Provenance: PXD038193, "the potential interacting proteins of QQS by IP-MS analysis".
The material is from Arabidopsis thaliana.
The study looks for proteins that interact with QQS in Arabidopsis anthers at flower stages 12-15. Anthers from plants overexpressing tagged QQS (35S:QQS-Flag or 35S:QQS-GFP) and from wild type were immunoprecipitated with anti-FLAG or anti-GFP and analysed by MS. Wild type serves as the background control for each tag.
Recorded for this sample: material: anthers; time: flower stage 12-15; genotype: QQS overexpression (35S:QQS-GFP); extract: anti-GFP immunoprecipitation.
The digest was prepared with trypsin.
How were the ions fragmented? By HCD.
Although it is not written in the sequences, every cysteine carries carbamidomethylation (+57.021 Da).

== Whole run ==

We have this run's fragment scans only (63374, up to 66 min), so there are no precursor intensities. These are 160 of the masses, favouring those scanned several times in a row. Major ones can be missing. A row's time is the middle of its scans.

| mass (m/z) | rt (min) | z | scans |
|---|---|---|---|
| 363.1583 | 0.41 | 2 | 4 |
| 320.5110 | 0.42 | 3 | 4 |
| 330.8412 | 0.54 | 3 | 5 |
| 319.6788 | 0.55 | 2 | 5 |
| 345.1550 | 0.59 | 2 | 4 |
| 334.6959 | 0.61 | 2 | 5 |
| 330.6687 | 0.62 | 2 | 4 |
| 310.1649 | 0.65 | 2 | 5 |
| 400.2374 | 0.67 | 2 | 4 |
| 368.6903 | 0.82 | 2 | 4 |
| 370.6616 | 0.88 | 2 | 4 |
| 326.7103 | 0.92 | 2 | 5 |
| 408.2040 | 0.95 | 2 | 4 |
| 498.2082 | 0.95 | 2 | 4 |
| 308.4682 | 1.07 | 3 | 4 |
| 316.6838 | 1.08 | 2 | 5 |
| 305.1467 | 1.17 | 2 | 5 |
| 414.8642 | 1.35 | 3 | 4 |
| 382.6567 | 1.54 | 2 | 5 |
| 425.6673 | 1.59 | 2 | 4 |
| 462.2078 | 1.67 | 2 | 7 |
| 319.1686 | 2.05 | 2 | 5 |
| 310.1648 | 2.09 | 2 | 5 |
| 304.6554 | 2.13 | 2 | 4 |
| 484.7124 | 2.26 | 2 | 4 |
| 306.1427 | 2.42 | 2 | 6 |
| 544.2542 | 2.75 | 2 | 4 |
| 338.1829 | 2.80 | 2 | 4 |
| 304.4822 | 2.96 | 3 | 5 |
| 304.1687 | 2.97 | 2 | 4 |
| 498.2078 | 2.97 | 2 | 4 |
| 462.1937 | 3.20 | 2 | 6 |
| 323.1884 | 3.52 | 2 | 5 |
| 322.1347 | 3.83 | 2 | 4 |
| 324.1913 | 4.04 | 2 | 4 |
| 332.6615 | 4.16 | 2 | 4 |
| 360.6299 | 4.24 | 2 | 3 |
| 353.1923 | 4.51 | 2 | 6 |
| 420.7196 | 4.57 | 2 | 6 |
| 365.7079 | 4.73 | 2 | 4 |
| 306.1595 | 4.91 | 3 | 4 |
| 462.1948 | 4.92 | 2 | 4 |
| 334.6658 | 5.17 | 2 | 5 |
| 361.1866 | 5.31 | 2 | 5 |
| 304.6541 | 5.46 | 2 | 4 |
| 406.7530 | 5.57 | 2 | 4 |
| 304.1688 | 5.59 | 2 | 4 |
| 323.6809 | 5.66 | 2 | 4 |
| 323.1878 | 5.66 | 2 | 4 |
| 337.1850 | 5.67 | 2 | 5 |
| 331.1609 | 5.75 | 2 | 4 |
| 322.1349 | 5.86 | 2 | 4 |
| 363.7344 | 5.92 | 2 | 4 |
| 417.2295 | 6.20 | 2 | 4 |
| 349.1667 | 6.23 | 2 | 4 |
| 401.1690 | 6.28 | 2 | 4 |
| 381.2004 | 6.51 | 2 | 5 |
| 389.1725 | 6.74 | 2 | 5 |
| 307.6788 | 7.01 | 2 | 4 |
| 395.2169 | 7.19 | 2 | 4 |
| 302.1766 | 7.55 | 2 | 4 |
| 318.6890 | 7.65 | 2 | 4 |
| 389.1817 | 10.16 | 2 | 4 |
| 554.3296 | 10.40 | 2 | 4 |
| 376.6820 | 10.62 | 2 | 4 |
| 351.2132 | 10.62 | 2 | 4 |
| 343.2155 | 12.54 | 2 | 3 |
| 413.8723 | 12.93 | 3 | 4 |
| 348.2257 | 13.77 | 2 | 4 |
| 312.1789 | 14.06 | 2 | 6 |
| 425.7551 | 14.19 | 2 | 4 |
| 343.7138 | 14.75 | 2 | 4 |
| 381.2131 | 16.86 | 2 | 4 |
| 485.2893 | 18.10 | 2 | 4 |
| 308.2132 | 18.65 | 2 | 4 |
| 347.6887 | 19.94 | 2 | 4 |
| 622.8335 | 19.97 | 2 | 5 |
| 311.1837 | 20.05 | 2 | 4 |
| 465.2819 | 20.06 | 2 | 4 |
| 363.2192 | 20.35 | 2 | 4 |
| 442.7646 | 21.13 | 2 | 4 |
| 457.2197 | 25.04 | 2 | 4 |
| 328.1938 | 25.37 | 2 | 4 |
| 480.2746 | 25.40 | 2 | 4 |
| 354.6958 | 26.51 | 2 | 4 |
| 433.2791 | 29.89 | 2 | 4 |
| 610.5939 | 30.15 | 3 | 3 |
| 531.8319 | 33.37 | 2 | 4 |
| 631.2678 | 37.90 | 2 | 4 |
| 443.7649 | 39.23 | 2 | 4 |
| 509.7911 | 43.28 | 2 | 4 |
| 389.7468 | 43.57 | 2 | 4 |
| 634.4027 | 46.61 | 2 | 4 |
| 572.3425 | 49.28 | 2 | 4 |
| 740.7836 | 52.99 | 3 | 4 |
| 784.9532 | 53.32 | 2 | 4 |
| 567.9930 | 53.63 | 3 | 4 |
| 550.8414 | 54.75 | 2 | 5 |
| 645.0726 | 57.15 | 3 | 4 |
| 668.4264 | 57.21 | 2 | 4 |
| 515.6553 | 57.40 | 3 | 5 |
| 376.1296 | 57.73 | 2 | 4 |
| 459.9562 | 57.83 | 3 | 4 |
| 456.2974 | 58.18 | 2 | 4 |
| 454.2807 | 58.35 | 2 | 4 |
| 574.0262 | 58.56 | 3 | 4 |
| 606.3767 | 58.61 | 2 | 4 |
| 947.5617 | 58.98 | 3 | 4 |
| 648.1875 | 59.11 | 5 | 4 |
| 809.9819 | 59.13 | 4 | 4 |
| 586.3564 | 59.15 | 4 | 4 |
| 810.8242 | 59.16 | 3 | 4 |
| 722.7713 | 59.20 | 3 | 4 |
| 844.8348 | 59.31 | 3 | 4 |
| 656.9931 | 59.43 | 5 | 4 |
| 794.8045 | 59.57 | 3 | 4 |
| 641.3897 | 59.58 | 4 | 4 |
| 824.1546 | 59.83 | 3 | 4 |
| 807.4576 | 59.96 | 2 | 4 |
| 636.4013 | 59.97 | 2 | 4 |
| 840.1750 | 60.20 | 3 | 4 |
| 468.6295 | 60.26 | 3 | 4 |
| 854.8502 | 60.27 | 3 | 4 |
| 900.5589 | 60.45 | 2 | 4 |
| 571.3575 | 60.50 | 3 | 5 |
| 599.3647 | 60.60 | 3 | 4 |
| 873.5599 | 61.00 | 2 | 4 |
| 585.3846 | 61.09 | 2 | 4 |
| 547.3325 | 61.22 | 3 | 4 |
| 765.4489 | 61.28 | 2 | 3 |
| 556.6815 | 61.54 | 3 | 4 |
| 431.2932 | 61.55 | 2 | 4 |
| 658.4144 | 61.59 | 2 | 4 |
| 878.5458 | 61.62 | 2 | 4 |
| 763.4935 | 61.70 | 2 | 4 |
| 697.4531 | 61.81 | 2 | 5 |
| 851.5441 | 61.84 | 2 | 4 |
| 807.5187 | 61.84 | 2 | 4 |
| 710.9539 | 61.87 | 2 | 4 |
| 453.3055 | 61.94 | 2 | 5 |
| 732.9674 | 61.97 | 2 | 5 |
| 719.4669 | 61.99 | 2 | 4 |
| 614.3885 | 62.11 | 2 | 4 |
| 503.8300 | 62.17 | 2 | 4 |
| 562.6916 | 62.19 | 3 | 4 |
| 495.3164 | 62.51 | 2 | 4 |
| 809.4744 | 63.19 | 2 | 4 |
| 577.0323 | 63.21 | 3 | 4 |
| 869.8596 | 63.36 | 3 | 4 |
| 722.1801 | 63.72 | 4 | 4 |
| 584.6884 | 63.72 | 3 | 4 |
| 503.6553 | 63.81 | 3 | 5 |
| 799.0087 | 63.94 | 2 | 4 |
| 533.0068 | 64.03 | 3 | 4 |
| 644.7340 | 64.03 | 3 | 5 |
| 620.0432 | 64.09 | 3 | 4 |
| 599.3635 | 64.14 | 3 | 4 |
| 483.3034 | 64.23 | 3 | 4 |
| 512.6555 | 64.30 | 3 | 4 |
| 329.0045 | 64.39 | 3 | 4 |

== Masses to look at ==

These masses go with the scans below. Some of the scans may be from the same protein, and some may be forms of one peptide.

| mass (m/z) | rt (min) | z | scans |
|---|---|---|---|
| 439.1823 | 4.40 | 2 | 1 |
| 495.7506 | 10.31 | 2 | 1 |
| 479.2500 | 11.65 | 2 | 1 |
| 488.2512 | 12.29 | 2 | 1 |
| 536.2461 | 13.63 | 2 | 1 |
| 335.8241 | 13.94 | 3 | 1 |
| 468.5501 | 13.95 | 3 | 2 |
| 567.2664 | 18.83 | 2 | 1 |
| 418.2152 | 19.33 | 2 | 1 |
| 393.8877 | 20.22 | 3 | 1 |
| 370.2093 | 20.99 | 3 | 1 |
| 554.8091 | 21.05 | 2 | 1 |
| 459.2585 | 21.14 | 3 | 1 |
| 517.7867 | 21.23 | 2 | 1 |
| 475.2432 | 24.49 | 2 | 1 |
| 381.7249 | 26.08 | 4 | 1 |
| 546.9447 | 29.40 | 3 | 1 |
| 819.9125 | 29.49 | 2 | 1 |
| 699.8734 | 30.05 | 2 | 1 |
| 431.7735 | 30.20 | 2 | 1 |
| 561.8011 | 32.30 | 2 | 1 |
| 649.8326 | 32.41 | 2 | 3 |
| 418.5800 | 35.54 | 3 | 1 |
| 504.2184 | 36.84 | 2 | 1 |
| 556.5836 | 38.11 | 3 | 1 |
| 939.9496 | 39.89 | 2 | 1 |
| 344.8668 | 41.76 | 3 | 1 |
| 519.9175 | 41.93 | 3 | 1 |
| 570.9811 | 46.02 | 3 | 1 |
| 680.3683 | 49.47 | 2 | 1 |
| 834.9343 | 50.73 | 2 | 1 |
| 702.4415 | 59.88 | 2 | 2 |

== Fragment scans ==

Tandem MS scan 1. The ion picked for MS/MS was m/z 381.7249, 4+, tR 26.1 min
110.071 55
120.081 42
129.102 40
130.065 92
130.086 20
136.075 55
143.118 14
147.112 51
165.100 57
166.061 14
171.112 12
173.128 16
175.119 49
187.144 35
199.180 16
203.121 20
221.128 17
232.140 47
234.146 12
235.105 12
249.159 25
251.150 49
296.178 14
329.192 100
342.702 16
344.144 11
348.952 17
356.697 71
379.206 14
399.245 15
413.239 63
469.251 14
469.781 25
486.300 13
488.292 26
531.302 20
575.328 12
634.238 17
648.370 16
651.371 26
Shortlist:
  LHQPVHLLVGTPGR, secure, 99%
Source protein: DEAD-box ATP-dependent RNA helicase 12 (RH12, Q9M2E0)
Peaks accounted for:
y1: 175.119
y2: 232.140
y3: 329.192
y3++: 165.100
b2: 251.150
b3: 379.206
b5: 575.328
b6++: 356.697
b7++: 413.239
b8++: 469.781
y5-H2O: 469.251
imm. H: 110.071

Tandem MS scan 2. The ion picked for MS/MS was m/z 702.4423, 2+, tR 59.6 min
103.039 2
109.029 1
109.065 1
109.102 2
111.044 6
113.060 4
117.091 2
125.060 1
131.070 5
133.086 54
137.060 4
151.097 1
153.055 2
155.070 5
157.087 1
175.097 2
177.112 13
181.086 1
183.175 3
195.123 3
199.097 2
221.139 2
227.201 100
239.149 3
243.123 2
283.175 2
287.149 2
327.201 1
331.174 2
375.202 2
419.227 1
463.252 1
Shortlist: no reliable match

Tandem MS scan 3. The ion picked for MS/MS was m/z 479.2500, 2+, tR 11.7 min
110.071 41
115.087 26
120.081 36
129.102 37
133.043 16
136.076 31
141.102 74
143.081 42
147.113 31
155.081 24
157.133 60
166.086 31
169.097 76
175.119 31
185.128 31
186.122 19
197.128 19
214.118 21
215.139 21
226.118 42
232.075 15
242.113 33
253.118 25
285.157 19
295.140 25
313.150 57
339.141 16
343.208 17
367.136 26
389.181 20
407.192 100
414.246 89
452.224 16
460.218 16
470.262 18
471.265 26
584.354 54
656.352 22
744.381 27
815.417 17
Shortlist:
  AAACGIPAAR, secure, 99%
Source protein: Acetolactate synthase, chloroplastic (ALS, P17597)
Peaks accounted for:
y1: 175.119
y4: 414.246
y6: 584.354
y7: 744.381
y8: 815.417
b2: 143.081
b3: 214.118
a2: 115.087
a3: 186.122
imm. C(cam): 133.043

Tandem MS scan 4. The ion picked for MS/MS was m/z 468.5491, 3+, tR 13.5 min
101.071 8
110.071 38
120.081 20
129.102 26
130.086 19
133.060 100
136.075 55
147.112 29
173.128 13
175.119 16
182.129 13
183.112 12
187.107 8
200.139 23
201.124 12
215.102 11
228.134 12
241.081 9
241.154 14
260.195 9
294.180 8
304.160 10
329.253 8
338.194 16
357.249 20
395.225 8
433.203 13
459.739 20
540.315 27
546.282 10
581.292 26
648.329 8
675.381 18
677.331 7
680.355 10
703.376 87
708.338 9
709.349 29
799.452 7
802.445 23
Shortlist:
  GQSHVAASPFCDK, uncertain, 60%
  something else, uncertain, 40%
Source protein: Long chain acyl-CoA synthetase 5 (LACS5, Q9T009), if the peptide is right
Peaks accounted for:
y1: 147.112
y1-H2O: 129.102
y1-NH3: 130.086
imm. Q: 101.071
imm. H: 110.071
imm. F: 120.081

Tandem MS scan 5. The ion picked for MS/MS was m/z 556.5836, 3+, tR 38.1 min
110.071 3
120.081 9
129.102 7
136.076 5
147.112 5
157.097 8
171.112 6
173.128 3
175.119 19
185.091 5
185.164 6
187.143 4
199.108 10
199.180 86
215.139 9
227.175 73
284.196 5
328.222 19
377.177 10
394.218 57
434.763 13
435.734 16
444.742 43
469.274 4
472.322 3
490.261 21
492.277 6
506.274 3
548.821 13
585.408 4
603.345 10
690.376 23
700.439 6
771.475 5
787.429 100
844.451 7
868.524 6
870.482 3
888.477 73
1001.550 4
Shortlist:
  TVPLPFNYDEDDDK, outside chance, 35%
  KSEENAGETEESTEK, outside chance, 10%
  something else, uncertain, 55%
Source protein: Phosphate transporter PHO1 homolog 5 (PHO1-H5, Q6R8G5), if the peptide is right
Peaks accounted for, taking the likeliest candidate:
y1: 147.112
y1-H2O: 129.102
a2: 173.128
imm. F: 120.081
imm. Y: 136.076

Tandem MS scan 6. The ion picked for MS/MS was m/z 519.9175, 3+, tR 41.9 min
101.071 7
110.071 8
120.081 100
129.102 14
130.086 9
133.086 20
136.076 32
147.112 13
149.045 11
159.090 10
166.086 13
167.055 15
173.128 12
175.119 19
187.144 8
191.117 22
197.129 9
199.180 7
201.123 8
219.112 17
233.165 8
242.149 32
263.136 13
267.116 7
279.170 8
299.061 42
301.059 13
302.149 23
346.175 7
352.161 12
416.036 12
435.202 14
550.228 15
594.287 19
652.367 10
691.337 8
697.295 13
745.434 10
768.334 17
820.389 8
Shortlist:
  DVHLEPVAFDMER, secure, 99%
Source protein: Long chain acyl-CoA synthetase 5 (LACS5, Q9T009)
Peaks accounted for:
y1: 175.119
y3: 435.202
y4: 550.228
y5: 697.295
y6: 768.334
b3: 352.161
b5: 594.287
b6: 691.337
b6++: 346.175
imm. H: 110.071
imm. F: 120.081

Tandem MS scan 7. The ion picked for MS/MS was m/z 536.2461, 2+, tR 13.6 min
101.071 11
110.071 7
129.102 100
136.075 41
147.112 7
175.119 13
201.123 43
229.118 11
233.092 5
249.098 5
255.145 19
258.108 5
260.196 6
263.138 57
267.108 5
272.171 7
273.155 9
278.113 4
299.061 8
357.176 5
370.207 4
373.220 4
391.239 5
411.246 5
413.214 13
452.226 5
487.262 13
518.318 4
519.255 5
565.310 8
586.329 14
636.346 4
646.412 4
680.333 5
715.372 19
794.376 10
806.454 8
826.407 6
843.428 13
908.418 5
Shortlist:
  YNNDLNYR, secure, 99%
Source protein: Probable CCR4-associated factor 1 homolog 10 (CAF1-10, Q9LEU4)
Peaks accounted for:
y1: 175.119
y3: 452.226
y4: 565.310
y5: 680.333
y6: 794.376
y7: 908.418
b2: 278.113
imm. Y: 136.075

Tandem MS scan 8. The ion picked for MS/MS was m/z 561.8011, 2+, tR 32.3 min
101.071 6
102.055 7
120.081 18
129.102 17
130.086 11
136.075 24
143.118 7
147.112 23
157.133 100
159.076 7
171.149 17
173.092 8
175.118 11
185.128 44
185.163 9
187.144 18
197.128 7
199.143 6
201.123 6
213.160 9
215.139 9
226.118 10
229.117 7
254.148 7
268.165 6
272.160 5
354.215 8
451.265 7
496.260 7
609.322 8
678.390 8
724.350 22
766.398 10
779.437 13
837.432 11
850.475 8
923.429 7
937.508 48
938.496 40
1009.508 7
Shortlist:
  LATLDSEFVK, probable, 90%
Source protein: Gamma-glutamyl peptidase 1 (GGP1, Q9M0A7)
Peaks accounted for:
y1: 147.112
y5: 609.322
y6: 724.350
y7: 837.432
y9: 1009.508
b2: 185.128
y1-H2O: 129.102
y1-NH3: 130.086
y9-H2O++: 496.260
b3-H2O: 268.165
a2: 157.133
internal AT: 173.092
internal TL-CO: 187.144
internal TL-H2O: 197.128
internal LD-CO: 201.123
internal TL: 215.139
internal LD: 229.117
imm. E: 102.055
imm. F: 120.081

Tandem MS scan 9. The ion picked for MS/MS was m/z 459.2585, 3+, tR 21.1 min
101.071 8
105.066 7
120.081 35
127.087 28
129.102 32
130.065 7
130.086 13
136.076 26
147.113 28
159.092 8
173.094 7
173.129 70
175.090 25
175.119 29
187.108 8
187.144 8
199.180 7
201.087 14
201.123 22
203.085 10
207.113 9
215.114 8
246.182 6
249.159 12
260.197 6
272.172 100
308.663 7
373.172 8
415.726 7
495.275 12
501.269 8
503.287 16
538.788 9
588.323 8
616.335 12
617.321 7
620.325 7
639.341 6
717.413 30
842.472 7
Shortlist:
  TVVSFGGVKPEQK, secure, 99%
Source protein: Long chain acyl-CoA synthetase 5 (LACS5, Q9T009)
Peaks accounted for:
y1: 147.113
y4: 501.269
y8: 842.472
y9++: 495.275
y10++: 538.788
y11++: 588.323
b2: 201.123
y1-H2O: 129.102
y1-NH3: 130.086
a2: 173.129
imm. Q: 101.071
imm. F: 120.081

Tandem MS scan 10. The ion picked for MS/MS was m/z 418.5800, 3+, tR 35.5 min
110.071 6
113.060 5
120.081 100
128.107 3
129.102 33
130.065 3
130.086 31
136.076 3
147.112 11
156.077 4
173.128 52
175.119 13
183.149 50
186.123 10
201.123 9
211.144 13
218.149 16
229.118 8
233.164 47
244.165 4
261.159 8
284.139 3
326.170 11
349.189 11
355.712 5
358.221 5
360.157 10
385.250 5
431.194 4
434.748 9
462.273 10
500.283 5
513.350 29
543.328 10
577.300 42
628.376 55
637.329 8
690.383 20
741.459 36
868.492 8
Shortlist:
  SIGKPLDPWLK, favoured, 75%
  something else, outside chance, 25%
Source protein: UDP-glucose 6-dehydrogenase 4 (UGD4, Q9FM01), if the peptide is right
Peaks accounted for:
y1: 147.112
y4: 543.328
y7: 868.492
y7++: 434.748
b2: 201.123
y1-H2O: 129.102
y1-NH3: 130.086
a2: 173.128

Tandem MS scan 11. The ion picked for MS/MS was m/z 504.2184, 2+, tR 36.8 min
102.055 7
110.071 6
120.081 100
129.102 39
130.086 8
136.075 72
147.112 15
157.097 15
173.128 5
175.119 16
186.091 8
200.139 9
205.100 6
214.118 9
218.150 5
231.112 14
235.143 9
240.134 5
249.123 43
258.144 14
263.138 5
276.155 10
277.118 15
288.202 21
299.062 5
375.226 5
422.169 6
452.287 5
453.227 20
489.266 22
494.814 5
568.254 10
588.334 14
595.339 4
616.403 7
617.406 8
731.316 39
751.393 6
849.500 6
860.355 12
Shortlist:
  FEYDFMR, secure, 99%
Source protein: Ubiquitin C-terminal hydrolase 13 (UBP13, Q84WU2) (or a close relative)
Peaks accounted for:
y1: 175.119
y3: 453.227
y4: 568.254
y5: 731.316
y6: 860.355
b2: 277.118
b3-H2O: 422.169
a2: 249.123
imm. E: 102.055
imm. F: 120.081
imm. Y: 136.075

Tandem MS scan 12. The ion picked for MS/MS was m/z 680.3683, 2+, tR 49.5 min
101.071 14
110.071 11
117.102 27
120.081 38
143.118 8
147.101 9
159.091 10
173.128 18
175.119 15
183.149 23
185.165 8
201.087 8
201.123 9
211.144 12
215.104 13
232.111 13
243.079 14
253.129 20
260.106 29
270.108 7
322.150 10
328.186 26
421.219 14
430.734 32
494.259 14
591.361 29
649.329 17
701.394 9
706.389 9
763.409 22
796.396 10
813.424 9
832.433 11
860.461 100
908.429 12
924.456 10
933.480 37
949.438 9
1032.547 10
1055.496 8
Shortlist:
  VDLVTMEINGLR, secure, 99%
Source protein: Translation initiation factor eIF2B subunit epsilon (At2g34970, O64760)
Peaks accounted for:
y1: 175.119
y6: 701.394
y7: 832.433
y8: 933.480
y9: 1032.547
b2: 215.104
b3: 328.186

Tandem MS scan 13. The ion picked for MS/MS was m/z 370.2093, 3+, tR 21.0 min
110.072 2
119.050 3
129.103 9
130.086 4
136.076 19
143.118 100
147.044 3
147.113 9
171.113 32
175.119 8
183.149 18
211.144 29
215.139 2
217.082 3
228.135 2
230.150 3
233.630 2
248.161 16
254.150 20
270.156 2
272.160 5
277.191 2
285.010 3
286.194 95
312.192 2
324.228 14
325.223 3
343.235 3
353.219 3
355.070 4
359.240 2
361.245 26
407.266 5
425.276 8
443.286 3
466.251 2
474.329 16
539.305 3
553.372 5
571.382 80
Shortlist:
  DEVIIHNIR, favoured, 65%
  EEVVIHNIR, outside chance, 25%
Source protein: Ubiquitin C-terminal hydrolase 13 (UBP13, Q84WU2), if the peptide is right
Peaks accounted for, taking the likeliest candidate:
y1: 175.119
y4: 539.305
y4++: 270.156
a2: 217.082
imm. H: 110.072

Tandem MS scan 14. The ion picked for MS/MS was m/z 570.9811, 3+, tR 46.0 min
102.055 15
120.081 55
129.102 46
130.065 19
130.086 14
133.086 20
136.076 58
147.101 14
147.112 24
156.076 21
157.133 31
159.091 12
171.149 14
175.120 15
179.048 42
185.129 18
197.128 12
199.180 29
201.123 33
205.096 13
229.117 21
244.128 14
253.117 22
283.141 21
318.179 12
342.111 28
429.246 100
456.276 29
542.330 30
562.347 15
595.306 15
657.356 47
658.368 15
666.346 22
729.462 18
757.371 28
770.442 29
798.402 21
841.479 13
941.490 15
Shortlist:
  VKDGLEDLALDIPNAK, probable, 90%
Source protein: MA3 DOMAIN-CONTAINING TRANSLATION REGULATORY FACTOR 3 (MRF3, Q8W4Q4)
Peaks accounted for:
y1: 147.112
y4: 429.246
y5: 542.330
y6: 657.356
y7: 770.442
y8: 841.479
b7: 757.371
b9: 941.490
y1-H2O: 129.102
y1-NH3: 130.086
y2-NH3: 201.123
internal PNA: 283.141
imm. E: 102.055

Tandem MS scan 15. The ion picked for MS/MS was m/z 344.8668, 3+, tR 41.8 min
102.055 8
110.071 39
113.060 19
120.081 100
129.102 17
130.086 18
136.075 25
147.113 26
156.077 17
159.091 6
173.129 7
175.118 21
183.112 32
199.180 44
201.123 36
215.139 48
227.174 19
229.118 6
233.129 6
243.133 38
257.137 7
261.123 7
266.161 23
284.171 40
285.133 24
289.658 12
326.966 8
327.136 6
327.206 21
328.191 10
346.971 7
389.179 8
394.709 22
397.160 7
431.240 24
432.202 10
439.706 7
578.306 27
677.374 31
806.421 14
Shortlist:
  LLEVFFHK, secure, 99%
Source protein: Ubiquitin C-terminal hydrolase 13 (UBP13, Q84WU2)
Peaks accounted for:
y1: 147.113
y2: 284.171
y3: 431.240
y4: 578.306
y4++: 289.658
y5: 677.374
y6: 806.421
b2: 227.174
y1-H2O: 129.102
y1-NH3: 130.086
y2-H2O: 266.161
y6-H2O++: 394.709
a2: 199.180
internal EV-CO: 201.123
internal LE-CO: 215.139
internal EV: 229.118
internal LE: 243.133
internal FH-CO: 257.137
internal FH: 285.133
internal FFH: 432.202
imm. E: 102.055
imm. H: 110.071
imm. F: 120.081

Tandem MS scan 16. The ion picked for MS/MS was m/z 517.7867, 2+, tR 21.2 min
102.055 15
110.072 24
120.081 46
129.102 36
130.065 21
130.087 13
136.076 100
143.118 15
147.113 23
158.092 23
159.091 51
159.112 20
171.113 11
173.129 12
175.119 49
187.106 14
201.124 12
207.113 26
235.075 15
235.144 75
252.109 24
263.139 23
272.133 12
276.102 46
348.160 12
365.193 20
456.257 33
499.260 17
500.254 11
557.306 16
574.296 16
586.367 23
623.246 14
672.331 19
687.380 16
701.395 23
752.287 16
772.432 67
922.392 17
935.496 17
Shortlist:
  VYADVNVVR, secure, 99%
Source protein: Casein kinase II subunit alpha-4, chloroplastic (CKA4, O64816)
Peaks accounted for:
y1: 175.119
y5: 586.367
y6: 701.395
y7: 772.432
y8: 935.496
b2: 263.139
y1-NH3: 158.092
a2: 235.144
imm. Y: 136.076

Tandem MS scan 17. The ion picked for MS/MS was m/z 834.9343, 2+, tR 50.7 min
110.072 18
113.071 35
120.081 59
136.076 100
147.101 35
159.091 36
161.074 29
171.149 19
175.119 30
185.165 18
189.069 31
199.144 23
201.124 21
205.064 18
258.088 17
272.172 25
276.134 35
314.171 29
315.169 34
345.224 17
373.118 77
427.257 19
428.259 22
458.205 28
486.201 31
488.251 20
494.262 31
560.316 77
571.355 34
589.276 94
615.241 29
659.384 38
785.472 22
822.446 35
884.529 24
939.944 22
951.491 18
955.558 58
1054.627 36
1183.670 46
Shortlist:
  CPDIEVAVVDISVPR, secure, 99%
Source protein: UDP-glucose 6-dehydrogenase 4 (UGD4, Q9FM01)
Peaks accounted for:
y1: 175.119
y2: 272.172
y5: 571.355
y8: 884.529
y9: 955.558
y10: 1054.627
y11: 1183.670
b2: 258.088
b3: 373.118
b4: 486.201
b5: 615.241
a4: 458.205
internal VVD: 314.171
internal VVDI: 427.257

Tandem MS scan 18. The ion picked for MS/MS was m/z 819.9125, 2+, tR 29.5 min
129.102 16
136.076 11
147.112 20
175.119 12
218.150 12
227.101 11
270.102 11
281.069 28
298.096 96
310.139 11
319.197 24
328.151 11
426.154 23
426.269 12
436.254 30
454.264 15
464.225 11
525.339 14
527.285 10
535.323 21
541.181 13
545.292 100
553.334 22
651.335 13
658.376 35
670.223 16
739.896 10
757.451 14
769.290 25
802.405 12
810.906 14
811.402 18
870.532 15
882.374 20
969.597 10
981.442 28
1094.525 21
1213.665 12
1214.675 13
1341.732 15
Shortlist:
  CHQDEVLVLPETAK, secure, 99%
Source protein: Gamma-glutamyl peptidase 1 (GGP1, Q9M0A7)
Peaks accounted for:
y1: 147.112
y2: 218.150
y3: 319.197
y5: 545.292
y6: 658.376
y7: 757.451
y8: 870.532
y9: 969.597
y11: 1213.665
y12: 1341.732
y13++: 739.896
b2: 298.096
b3: 426.154
b4: 541.181
b5: 670.223
b6: 769.290
b7: 882.374
b8: 981.442
b9: 1094.525
y1-H2O: 129.102
y5-H2O: 527.285
a2: 270.102
parent-H2O++: 810.906
parent-NH3++: 811.402
internal PE: 227.101
internal PET-H2O: 310.139
internal PET: 328.151
y11 13C: 1214.675

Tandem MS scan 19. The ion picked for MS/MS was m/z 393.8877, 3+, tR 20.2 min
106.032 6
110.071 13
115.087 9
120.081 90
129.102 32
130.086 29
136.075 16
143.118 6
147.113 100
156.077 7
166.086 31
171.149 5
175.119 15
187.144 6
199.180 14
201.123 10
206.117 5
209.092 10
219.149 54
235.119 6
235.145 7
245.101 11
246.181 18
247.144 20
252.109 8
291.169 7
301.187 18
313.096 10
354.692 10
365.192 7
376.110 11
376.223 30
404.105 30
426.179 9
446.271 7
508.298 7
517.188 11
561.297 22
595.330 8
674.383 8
Shortlist:
  AADLTISPVHR, probable, 90%
Source protein: DNA ligase 1 (LIG1, Q42572)
Peaks accounted for:
y1: 175.119
y4: 508.298
y5: 595.330
a2: 115.087
imm. H: 110.071

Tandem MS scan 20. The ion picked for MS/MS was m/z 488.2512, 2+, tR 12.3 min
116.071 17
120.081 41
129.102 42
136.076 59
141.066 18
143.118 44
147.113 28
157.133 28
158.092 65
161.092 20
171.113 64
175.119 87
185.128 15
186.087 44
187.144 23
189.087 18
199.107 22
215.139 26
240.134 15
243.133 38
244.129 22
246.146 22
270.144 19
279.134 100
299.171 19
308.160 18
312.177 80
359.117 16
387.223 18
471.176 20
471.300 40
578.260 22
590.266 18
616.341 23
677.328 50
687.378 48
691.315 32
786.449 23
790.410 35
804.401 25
Shortlist:
  NAIVCDGVK, secure, 99%
Source protein: Translation initiation factor eIF2B subunit epsilon (At2g34970, O64760)
Peaks accounted for:
y1: 147.113
y5: 578.260
y6: 677.328
y7: 790.410
b2: 186.087
b3: 299.171
y1-H2O: 129.102
a2: 158.092

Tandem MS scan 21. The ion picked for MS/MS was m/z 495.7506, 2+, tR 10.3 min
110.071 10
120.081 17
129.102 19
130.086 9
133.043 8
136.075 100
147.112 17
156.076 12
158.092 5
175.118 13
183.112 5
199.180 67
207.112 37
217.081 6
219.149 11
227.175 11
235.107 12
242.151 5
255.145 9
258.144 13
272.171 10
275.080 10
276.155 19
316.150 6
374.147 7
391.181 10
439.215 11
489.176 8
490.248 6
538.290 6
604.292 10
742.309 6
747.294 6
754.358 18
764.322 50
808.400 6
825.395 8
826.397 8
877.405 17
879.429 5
Shortlist:
  IICNVDEK, secure, 99%
Source protein: Ubiquitin C-terminal hydrolase 13 (UBP13, Q84WU2) (or a close relative)
Peaks accounted for:
y1: 147.112
y2: 276.155
y3: 391.181
y4: 490.248
y5: 604.292
y6: 764.322
y7: 877.405
b2: 227.175
y1-H2O: 129.102
y1-NH3: 130.086
y2-H2O: 258.144
y6-NH3: 747.294
a2: 199.180
internal CN: 275.080
internal CNV: 374.147
internal CNVD: 489.176
imm. C(cam): 133.043

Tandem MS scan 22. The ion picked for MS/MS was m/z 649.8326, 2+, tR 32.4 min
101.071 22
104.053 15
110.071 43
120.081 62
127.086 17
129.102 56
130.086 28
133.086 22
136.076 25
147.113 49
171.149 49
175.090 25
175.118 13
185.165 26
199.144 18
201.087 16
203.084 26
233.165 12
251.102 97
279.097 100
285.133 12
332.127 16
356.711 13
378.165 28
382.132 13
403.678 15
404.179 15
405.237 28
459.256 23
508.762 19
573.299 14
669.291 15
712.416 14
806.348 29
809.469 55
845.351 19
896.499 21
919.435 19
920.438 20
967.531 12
Shortlist:
  AMEASPPPVFPR, secure, 99%
Source protein: Small ribosomal subunit protein mS23 (Q8LC77)
Peaks accounted for:
y1: 175.118
y6: 712.416
y6++: 356.711
y7: 809.469
y7++: 405.237
y8: 896.499
y9: 967.531
b2: 203.084
b3: 332.127
a2: 175.090
imm. M: 104.053
imm. F: 120.081

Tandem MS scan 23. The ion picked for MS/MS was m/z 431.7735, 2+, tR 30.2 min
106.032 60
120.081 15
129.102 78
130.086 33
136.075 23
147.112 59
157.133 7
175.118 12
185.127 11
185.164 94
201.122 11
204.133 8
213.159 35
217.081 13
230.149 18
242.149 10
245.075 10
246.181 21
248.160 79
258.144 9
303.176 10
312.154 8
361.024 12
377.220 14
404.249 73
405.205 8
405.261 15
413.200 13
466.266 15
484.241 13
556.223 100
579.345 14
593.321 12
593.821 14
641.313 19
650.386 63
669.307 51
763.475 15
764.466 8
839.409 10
Shortlist:
  VLALGYVK, secure, 99%
Source protein: Gamma-glutamyl peptidase 1 (GGP1, Q9M0A7)
Peaks accounted for:
y1: 147.112
y2: 246.181
y4: 466.266
y5: 579.345
y6: 650.386
y7: 763.475
b2: 213.159
y1-H2O: 129.102
y1-NH3: 130.086
a2: 185.164
internal ALG: 242.149
imm. Y: 136.075

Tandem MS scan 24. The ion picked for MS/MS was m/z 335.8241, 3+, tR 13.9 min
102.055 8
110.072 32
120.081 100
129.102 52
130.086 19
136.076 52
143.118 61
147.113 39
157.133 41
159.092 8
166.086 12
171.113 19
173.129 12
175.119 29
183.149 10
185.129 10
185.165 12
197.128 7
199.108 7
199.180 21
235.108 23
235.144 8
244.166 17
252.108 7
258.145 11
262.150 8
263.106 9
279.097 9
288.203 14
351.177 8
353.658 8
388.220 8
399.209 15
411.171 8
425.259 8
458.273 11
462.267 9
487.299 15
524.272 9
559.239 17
Shortlist:
  ALDFCHSR, secure, 99%
Source protein: Casein kinase II subunit alpha-4, chloroplastic (CKA4, O64816)
Peaks accounted for:
y1: 175.119
y2: 262.150
y3: 399.209
y4: 559.239
y5++: 353.658
y6++: 411.171
b2: 185.129
a2: 157.133
imm. H: 110.072
imm. F: 120.081

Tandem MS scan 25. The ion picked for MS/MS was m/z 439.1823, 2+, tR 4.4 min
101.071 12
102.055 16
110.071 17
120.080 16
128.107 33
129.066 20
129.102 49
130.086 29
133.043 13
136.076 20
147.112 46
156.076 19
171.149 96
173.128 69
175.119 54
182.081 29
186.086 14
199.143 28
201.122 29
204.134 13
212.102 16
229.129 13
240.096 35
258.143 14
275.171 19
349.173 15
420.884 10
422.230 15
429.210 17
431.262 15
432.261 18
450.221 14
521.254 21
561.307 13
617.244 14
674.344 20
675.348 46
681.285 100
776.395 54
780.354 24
Shortlist: unassigned

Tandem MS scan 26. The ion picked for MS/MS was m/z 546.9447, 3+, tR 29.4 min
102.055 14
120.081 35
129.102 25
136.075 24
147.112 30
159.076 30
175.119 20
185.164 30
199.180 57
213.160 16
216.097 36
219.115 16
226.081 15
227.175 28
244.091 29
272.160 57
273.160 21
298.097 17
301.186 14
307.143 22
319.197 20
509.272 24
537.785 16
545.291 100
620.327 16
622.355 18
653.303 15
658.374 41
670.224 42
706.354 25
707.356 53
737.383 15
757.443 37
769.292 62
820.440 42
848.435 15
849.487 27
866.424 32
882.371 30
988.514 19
The same neutral mass as scan 18, in a different charge state and at about the same time. Shared peaks include that scan's b5, b6, b7, y1, y3, y5, y6 and y7.
Shortlist:
  CHQDEVLVLPETAK, secure, 99%
Source protein: Gamma-glutamyl peptidase 1 (GGP1, Q9M0A7)
Peaks accounted for:
y1: 147.112
y3: 319.197
y5: 545.291
y6: 658.374
y7: 757.443
b2: 298.097
b5: 670.224
b6: 769.292
b7: 882.371
y1-H2O: 129.102
y3-H2O: 301.186
imm. E: 102.055

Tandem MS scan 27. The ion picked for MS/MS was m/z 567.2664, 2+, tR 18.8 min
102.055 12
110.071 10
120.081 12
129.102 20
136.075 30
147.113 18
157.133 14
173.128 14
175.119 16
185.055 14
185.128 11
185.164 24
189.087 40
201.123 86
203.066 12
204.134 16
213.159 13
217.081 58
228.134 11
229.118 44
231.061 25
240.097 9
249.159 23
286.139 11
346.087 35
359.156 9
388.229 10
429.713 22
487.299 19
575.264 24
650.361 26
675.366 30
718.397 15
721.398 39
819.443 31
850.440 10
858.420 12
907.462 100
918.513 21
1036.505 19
Shortlist:
  DDDITEQIGK, probable, 90%
Source protein: Ubiquitin C-terminal hydrolase 13 (UBP13, Q84WU2)
Peaks accounted for:
y1: 147.113
y2: 204.134
y6: 675.366
b2: 231.061
b3: 346.087
y1-H2O: 129.102
a2: 203.066
imm. E: 102.055

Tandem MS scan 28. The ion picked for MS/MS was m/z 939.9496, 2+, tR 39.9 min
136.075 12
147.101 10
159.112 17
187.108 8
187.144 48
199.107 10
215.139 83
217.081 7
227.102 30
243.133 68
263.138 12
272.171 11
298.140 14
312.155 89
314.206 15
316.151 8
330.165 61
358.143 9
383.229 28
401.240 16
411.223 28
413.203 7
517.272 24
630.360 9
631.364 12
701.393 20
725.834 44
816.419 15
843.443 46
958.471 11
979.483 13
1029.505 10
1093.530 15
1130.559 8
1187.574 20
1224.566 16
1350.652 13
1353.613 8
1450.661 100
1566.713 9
Shortlist:
  LESVPEMNYDALGSTPR, secure, 99%
Source protein: Long chain acyl-CoA synthetase 5 (LACS5, Q9T009)
Peaks accounted for:
y2: 272.171
y5: 517.272
y6: 630.360
y7: 701.393
y8: 816.419
y9: 979.483
y10: 1093.530
y11: 1224.566
y12: 1353.613
y13: 1450.661
y13++: 725.834
b2: 243.133
b3: 330.165
b3-H2O: 312.155
b4-H2O: 411.223
a2: 215.139
internal SV-CO: 159.112
internal SV: 187.108
internal TP: 199.107
internal ES: 217.081
internal PE: 227.102
internal ESV-H2O: 298.140
internal ESV: 316.151
internal PEM: 358.143
internal ESVP: 413.203
imm. Y: 136.075

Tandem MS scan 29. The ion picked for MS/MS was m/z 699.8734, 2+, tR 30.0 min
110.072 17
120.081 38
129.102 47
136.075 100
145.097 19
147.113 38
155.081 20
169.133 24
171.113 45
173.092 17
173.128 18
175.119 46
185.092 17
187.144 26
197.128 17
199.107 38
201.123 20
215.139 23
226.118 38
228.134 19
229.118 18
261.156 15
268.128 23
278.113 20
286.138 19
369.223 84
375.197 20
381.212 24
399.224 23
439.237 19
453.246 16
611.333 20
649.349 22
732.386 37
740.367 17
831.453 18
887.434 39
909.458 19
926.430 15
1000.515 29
Shortlist:
  TPSLIFEHVNNK, secure, 99%
Source protein: Casein kinase II subunit alpha-4, chloroplastic (CKA4, O64816)
Peaks accounted for:
y1: 147.113
y2: 261.156
y3: 375.197
y5: 611.333
y6: 740.367
y7: 887.434
y8: 1000.515
y11++: 649.349
b2: 199.107
b3: 286.138
b4: 399.224
y1-H2O: 129.102
b3-H2O: 268.128
b4-H2O: 381.212
a2: 171.113
imm. H: 110.072
imm. F: 120.081

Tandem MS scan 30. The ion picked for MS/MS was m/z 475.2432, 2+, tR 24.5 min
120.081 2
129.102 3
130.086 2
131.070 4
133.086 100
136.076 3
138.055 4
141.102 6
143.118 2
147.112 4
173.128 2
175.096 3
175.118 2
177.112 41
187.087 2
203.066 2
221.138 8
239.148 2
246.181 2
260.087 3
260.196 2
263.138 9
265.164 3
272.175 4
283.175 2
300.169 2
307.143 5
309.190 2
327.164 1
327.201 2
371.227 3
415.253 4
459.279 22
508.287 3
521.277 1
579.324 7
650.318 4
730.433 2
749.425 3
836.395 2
Shortlist:
  LWETICK, probable, 90%
Source protein: Gamma-glutamyl peptidase 1 (GGP1, Q9M0A7)
Peaks accounted for:
y1: 147.112
y2: 307.143
y4: 521.277
y5: 650.318
y6: 836.395
b2: 300.169
y1-H2O: 129.102
y1-NH3: 130.086
a2: 272.175

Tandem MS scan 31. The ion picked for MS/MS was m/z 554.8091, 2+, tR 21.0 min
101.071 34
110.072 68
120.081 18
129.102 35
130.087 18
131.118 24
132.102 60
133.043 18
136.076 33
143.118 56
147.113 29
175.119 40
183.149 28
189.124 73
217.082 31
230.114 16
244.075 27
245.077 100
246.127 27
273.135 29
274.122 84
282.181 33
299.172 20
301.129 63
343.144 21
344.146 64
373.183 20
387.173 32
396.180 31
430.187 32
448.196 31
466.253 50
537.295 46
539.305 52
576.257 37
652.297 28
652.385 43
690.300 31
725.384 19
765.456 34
Shortlist:
  DEVIIHNIR, secure, 98%
Source protein: Ubiquitin C-terminal hydrolase 13 (UBP13, Q84WU2)
Peaks accounted for:
y1: 175.119
y4: 539.305
y5: 652.385
b2: 245.077
b3: 344.146
a2: 217.082
imm. H: 110.072

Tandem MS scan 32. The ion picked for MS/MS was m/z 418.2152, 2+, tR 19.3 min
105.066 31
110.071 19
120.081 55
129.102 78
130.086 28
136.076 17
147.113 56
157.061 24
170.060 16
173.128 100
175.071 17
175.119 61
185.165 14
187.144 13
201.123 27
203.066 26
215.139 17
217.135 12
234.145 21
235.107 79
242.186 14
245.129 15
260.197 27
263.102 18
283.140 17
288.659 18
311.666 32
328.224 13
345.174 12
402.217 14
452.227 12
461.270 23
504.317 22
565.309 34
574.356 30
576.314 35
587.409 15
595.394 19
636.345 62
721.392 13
Shortlist:
  SDEPFLK, secure, 98%
Source protein: Multifunctional methyltransferase subunit TRM112 homolog A (TRM112A, Q8LFJ5)
Peaks accounted for:
y1: 147.113
y2: 260.197
y4: 504.317
b2: 203.066
y1-H2O: 129.102
y1-NH3: 130.086
y2-H2O: 242.186
a2: 175.071
imm. F: 120.081

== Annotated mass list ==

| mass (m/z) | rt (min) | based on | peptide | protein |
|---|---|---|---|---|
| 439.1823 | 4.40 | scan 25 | not assigned | - |
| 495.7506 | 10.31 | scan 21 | IICNVDEK | UBP13 (or a close relative) |
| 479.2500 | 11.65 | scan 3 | AAACGIPAAR | ALS |
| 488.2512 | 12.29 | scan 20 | NAIVCDGVK | Translation initiation factor eIF2B subunit epsilon (O64760) |
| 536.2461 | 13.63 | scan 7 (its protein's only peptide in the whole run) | YNNDLNYR | CAF1-10 (rests on one peptide) |
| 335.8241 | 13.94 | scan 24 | ALDFCHSR | CKA4 |
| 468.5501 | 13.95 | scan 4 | GQSHVAASPFCDK (uncertain) | LACS5, if the peptide is right |
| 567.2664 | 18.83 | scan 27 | DDDITEQIGK | UBP13 |
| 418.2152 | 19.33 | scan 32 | SDEPFLK | TRM112A |
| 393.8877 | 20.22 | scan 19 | AADLTISPVHR | LIG1 |
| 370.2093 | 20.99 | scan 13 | DEVIIHNIR (uncertain) | UBP13, if the peptide is right |
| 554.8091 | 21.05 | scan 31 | DEVIIHNIR | UBP13 |
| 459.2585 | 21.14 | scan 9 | TVVSFGGVKPEQK | LACS5 |
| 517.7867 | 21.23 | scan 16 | VYADVNVVR | CKA4 |
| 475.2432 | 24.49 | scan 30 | LWETICK | GGP1 |
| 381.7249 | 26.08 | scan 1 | LHQPVHLLVGTPGR | RH12 |
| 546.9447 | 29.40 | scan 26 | CHQDEVLVLPETAK | GGP1 |
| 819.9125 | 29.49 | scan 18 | CHQDEVLVLPETAK | GGP1 |
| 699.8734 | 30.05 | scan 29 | TPSLIFEHVNNK | CKA4 |
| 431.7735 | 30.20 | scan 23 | VLALGYVK | GGP1 |
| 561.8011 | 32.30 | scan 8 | LATLDSEFVK | GGP1 |
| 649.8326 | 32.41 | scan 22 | AMEASPPPVFPR | Small ribosomal subunit protein mS23 (Q8LC77) |
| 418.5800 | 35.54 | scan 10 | SIGKPLDPWLK (uncertain) | UGD4, if the peptide is right |
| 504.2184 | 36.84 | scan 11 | FEYDFMR | UBP13 (or a close relative) |
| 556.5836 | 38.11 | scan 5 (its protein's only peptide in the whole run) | TVPLPFNYDEDDDK (only a guess) | PHO1-H5, if the peptide is right (rests on one peptide) |
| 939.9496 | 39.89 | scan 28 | LESVPEMNYDALGSTPR | LACS5 |
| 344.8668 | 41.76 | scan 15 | LLEVFFHK | UBP13 |
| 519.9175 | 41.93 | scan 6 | DVHLEPVAFDMER | LACS5 |
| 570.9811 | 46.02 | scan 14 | VKDGLEDLALDIPNAK | MRF3 |
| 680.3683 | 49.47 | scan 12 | VDLVTMEINGLR | Translation initiation factor eIF2B subunit epsilon (O64760) |
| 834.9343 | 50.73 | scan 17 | CPDIEVAVVDISVPR | UGD4 |
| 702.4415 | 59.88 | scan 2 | not assigned | - |

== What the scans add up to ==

- Scans 6, 9 and 28: 3 peptides of Long chain acyl-CoA synthetase 5 (LACS5, Q9T009). These scans cover residues 178-190, 452-468 and 617-629 of its 666 residues. Scan 4 may belong here too.
- Scans 8, 18, 23, 26 and 30: 4 peptides of Gamma-glutamyl peptidase 1 (GGP1, Q9M0A7). These scans cover residues 11-20, 154-167, 207-214 and 234-240 of its 250 residues.
- Scans 11, 15, 21, 27 and 31: 5 peptides of Ubiquitin C-terminal hydrolase 13 (UBP13, Q84WU2). These scans cover residues 394-400, 528-535, 573-582, 912-920 and 949-956 of its 1115 residues. 2 of the peptides could also come from a close relative. Scan 13 may belong here too.
- Scans 12 and 20: 2 peptides of Translation initiation factor eIF2B subunit epsilon (At2g34970, O64760). These scans cover residues 397-405 and 573-584 of its 730 residues.
- Scans 16, 24 and 29: 3 peptides of Casein kinase II subunit alpha-4, chloroplastic (CKA4, O64816). These scans cover residues 104-112, 201-212 and 236-243 of its 432 residues.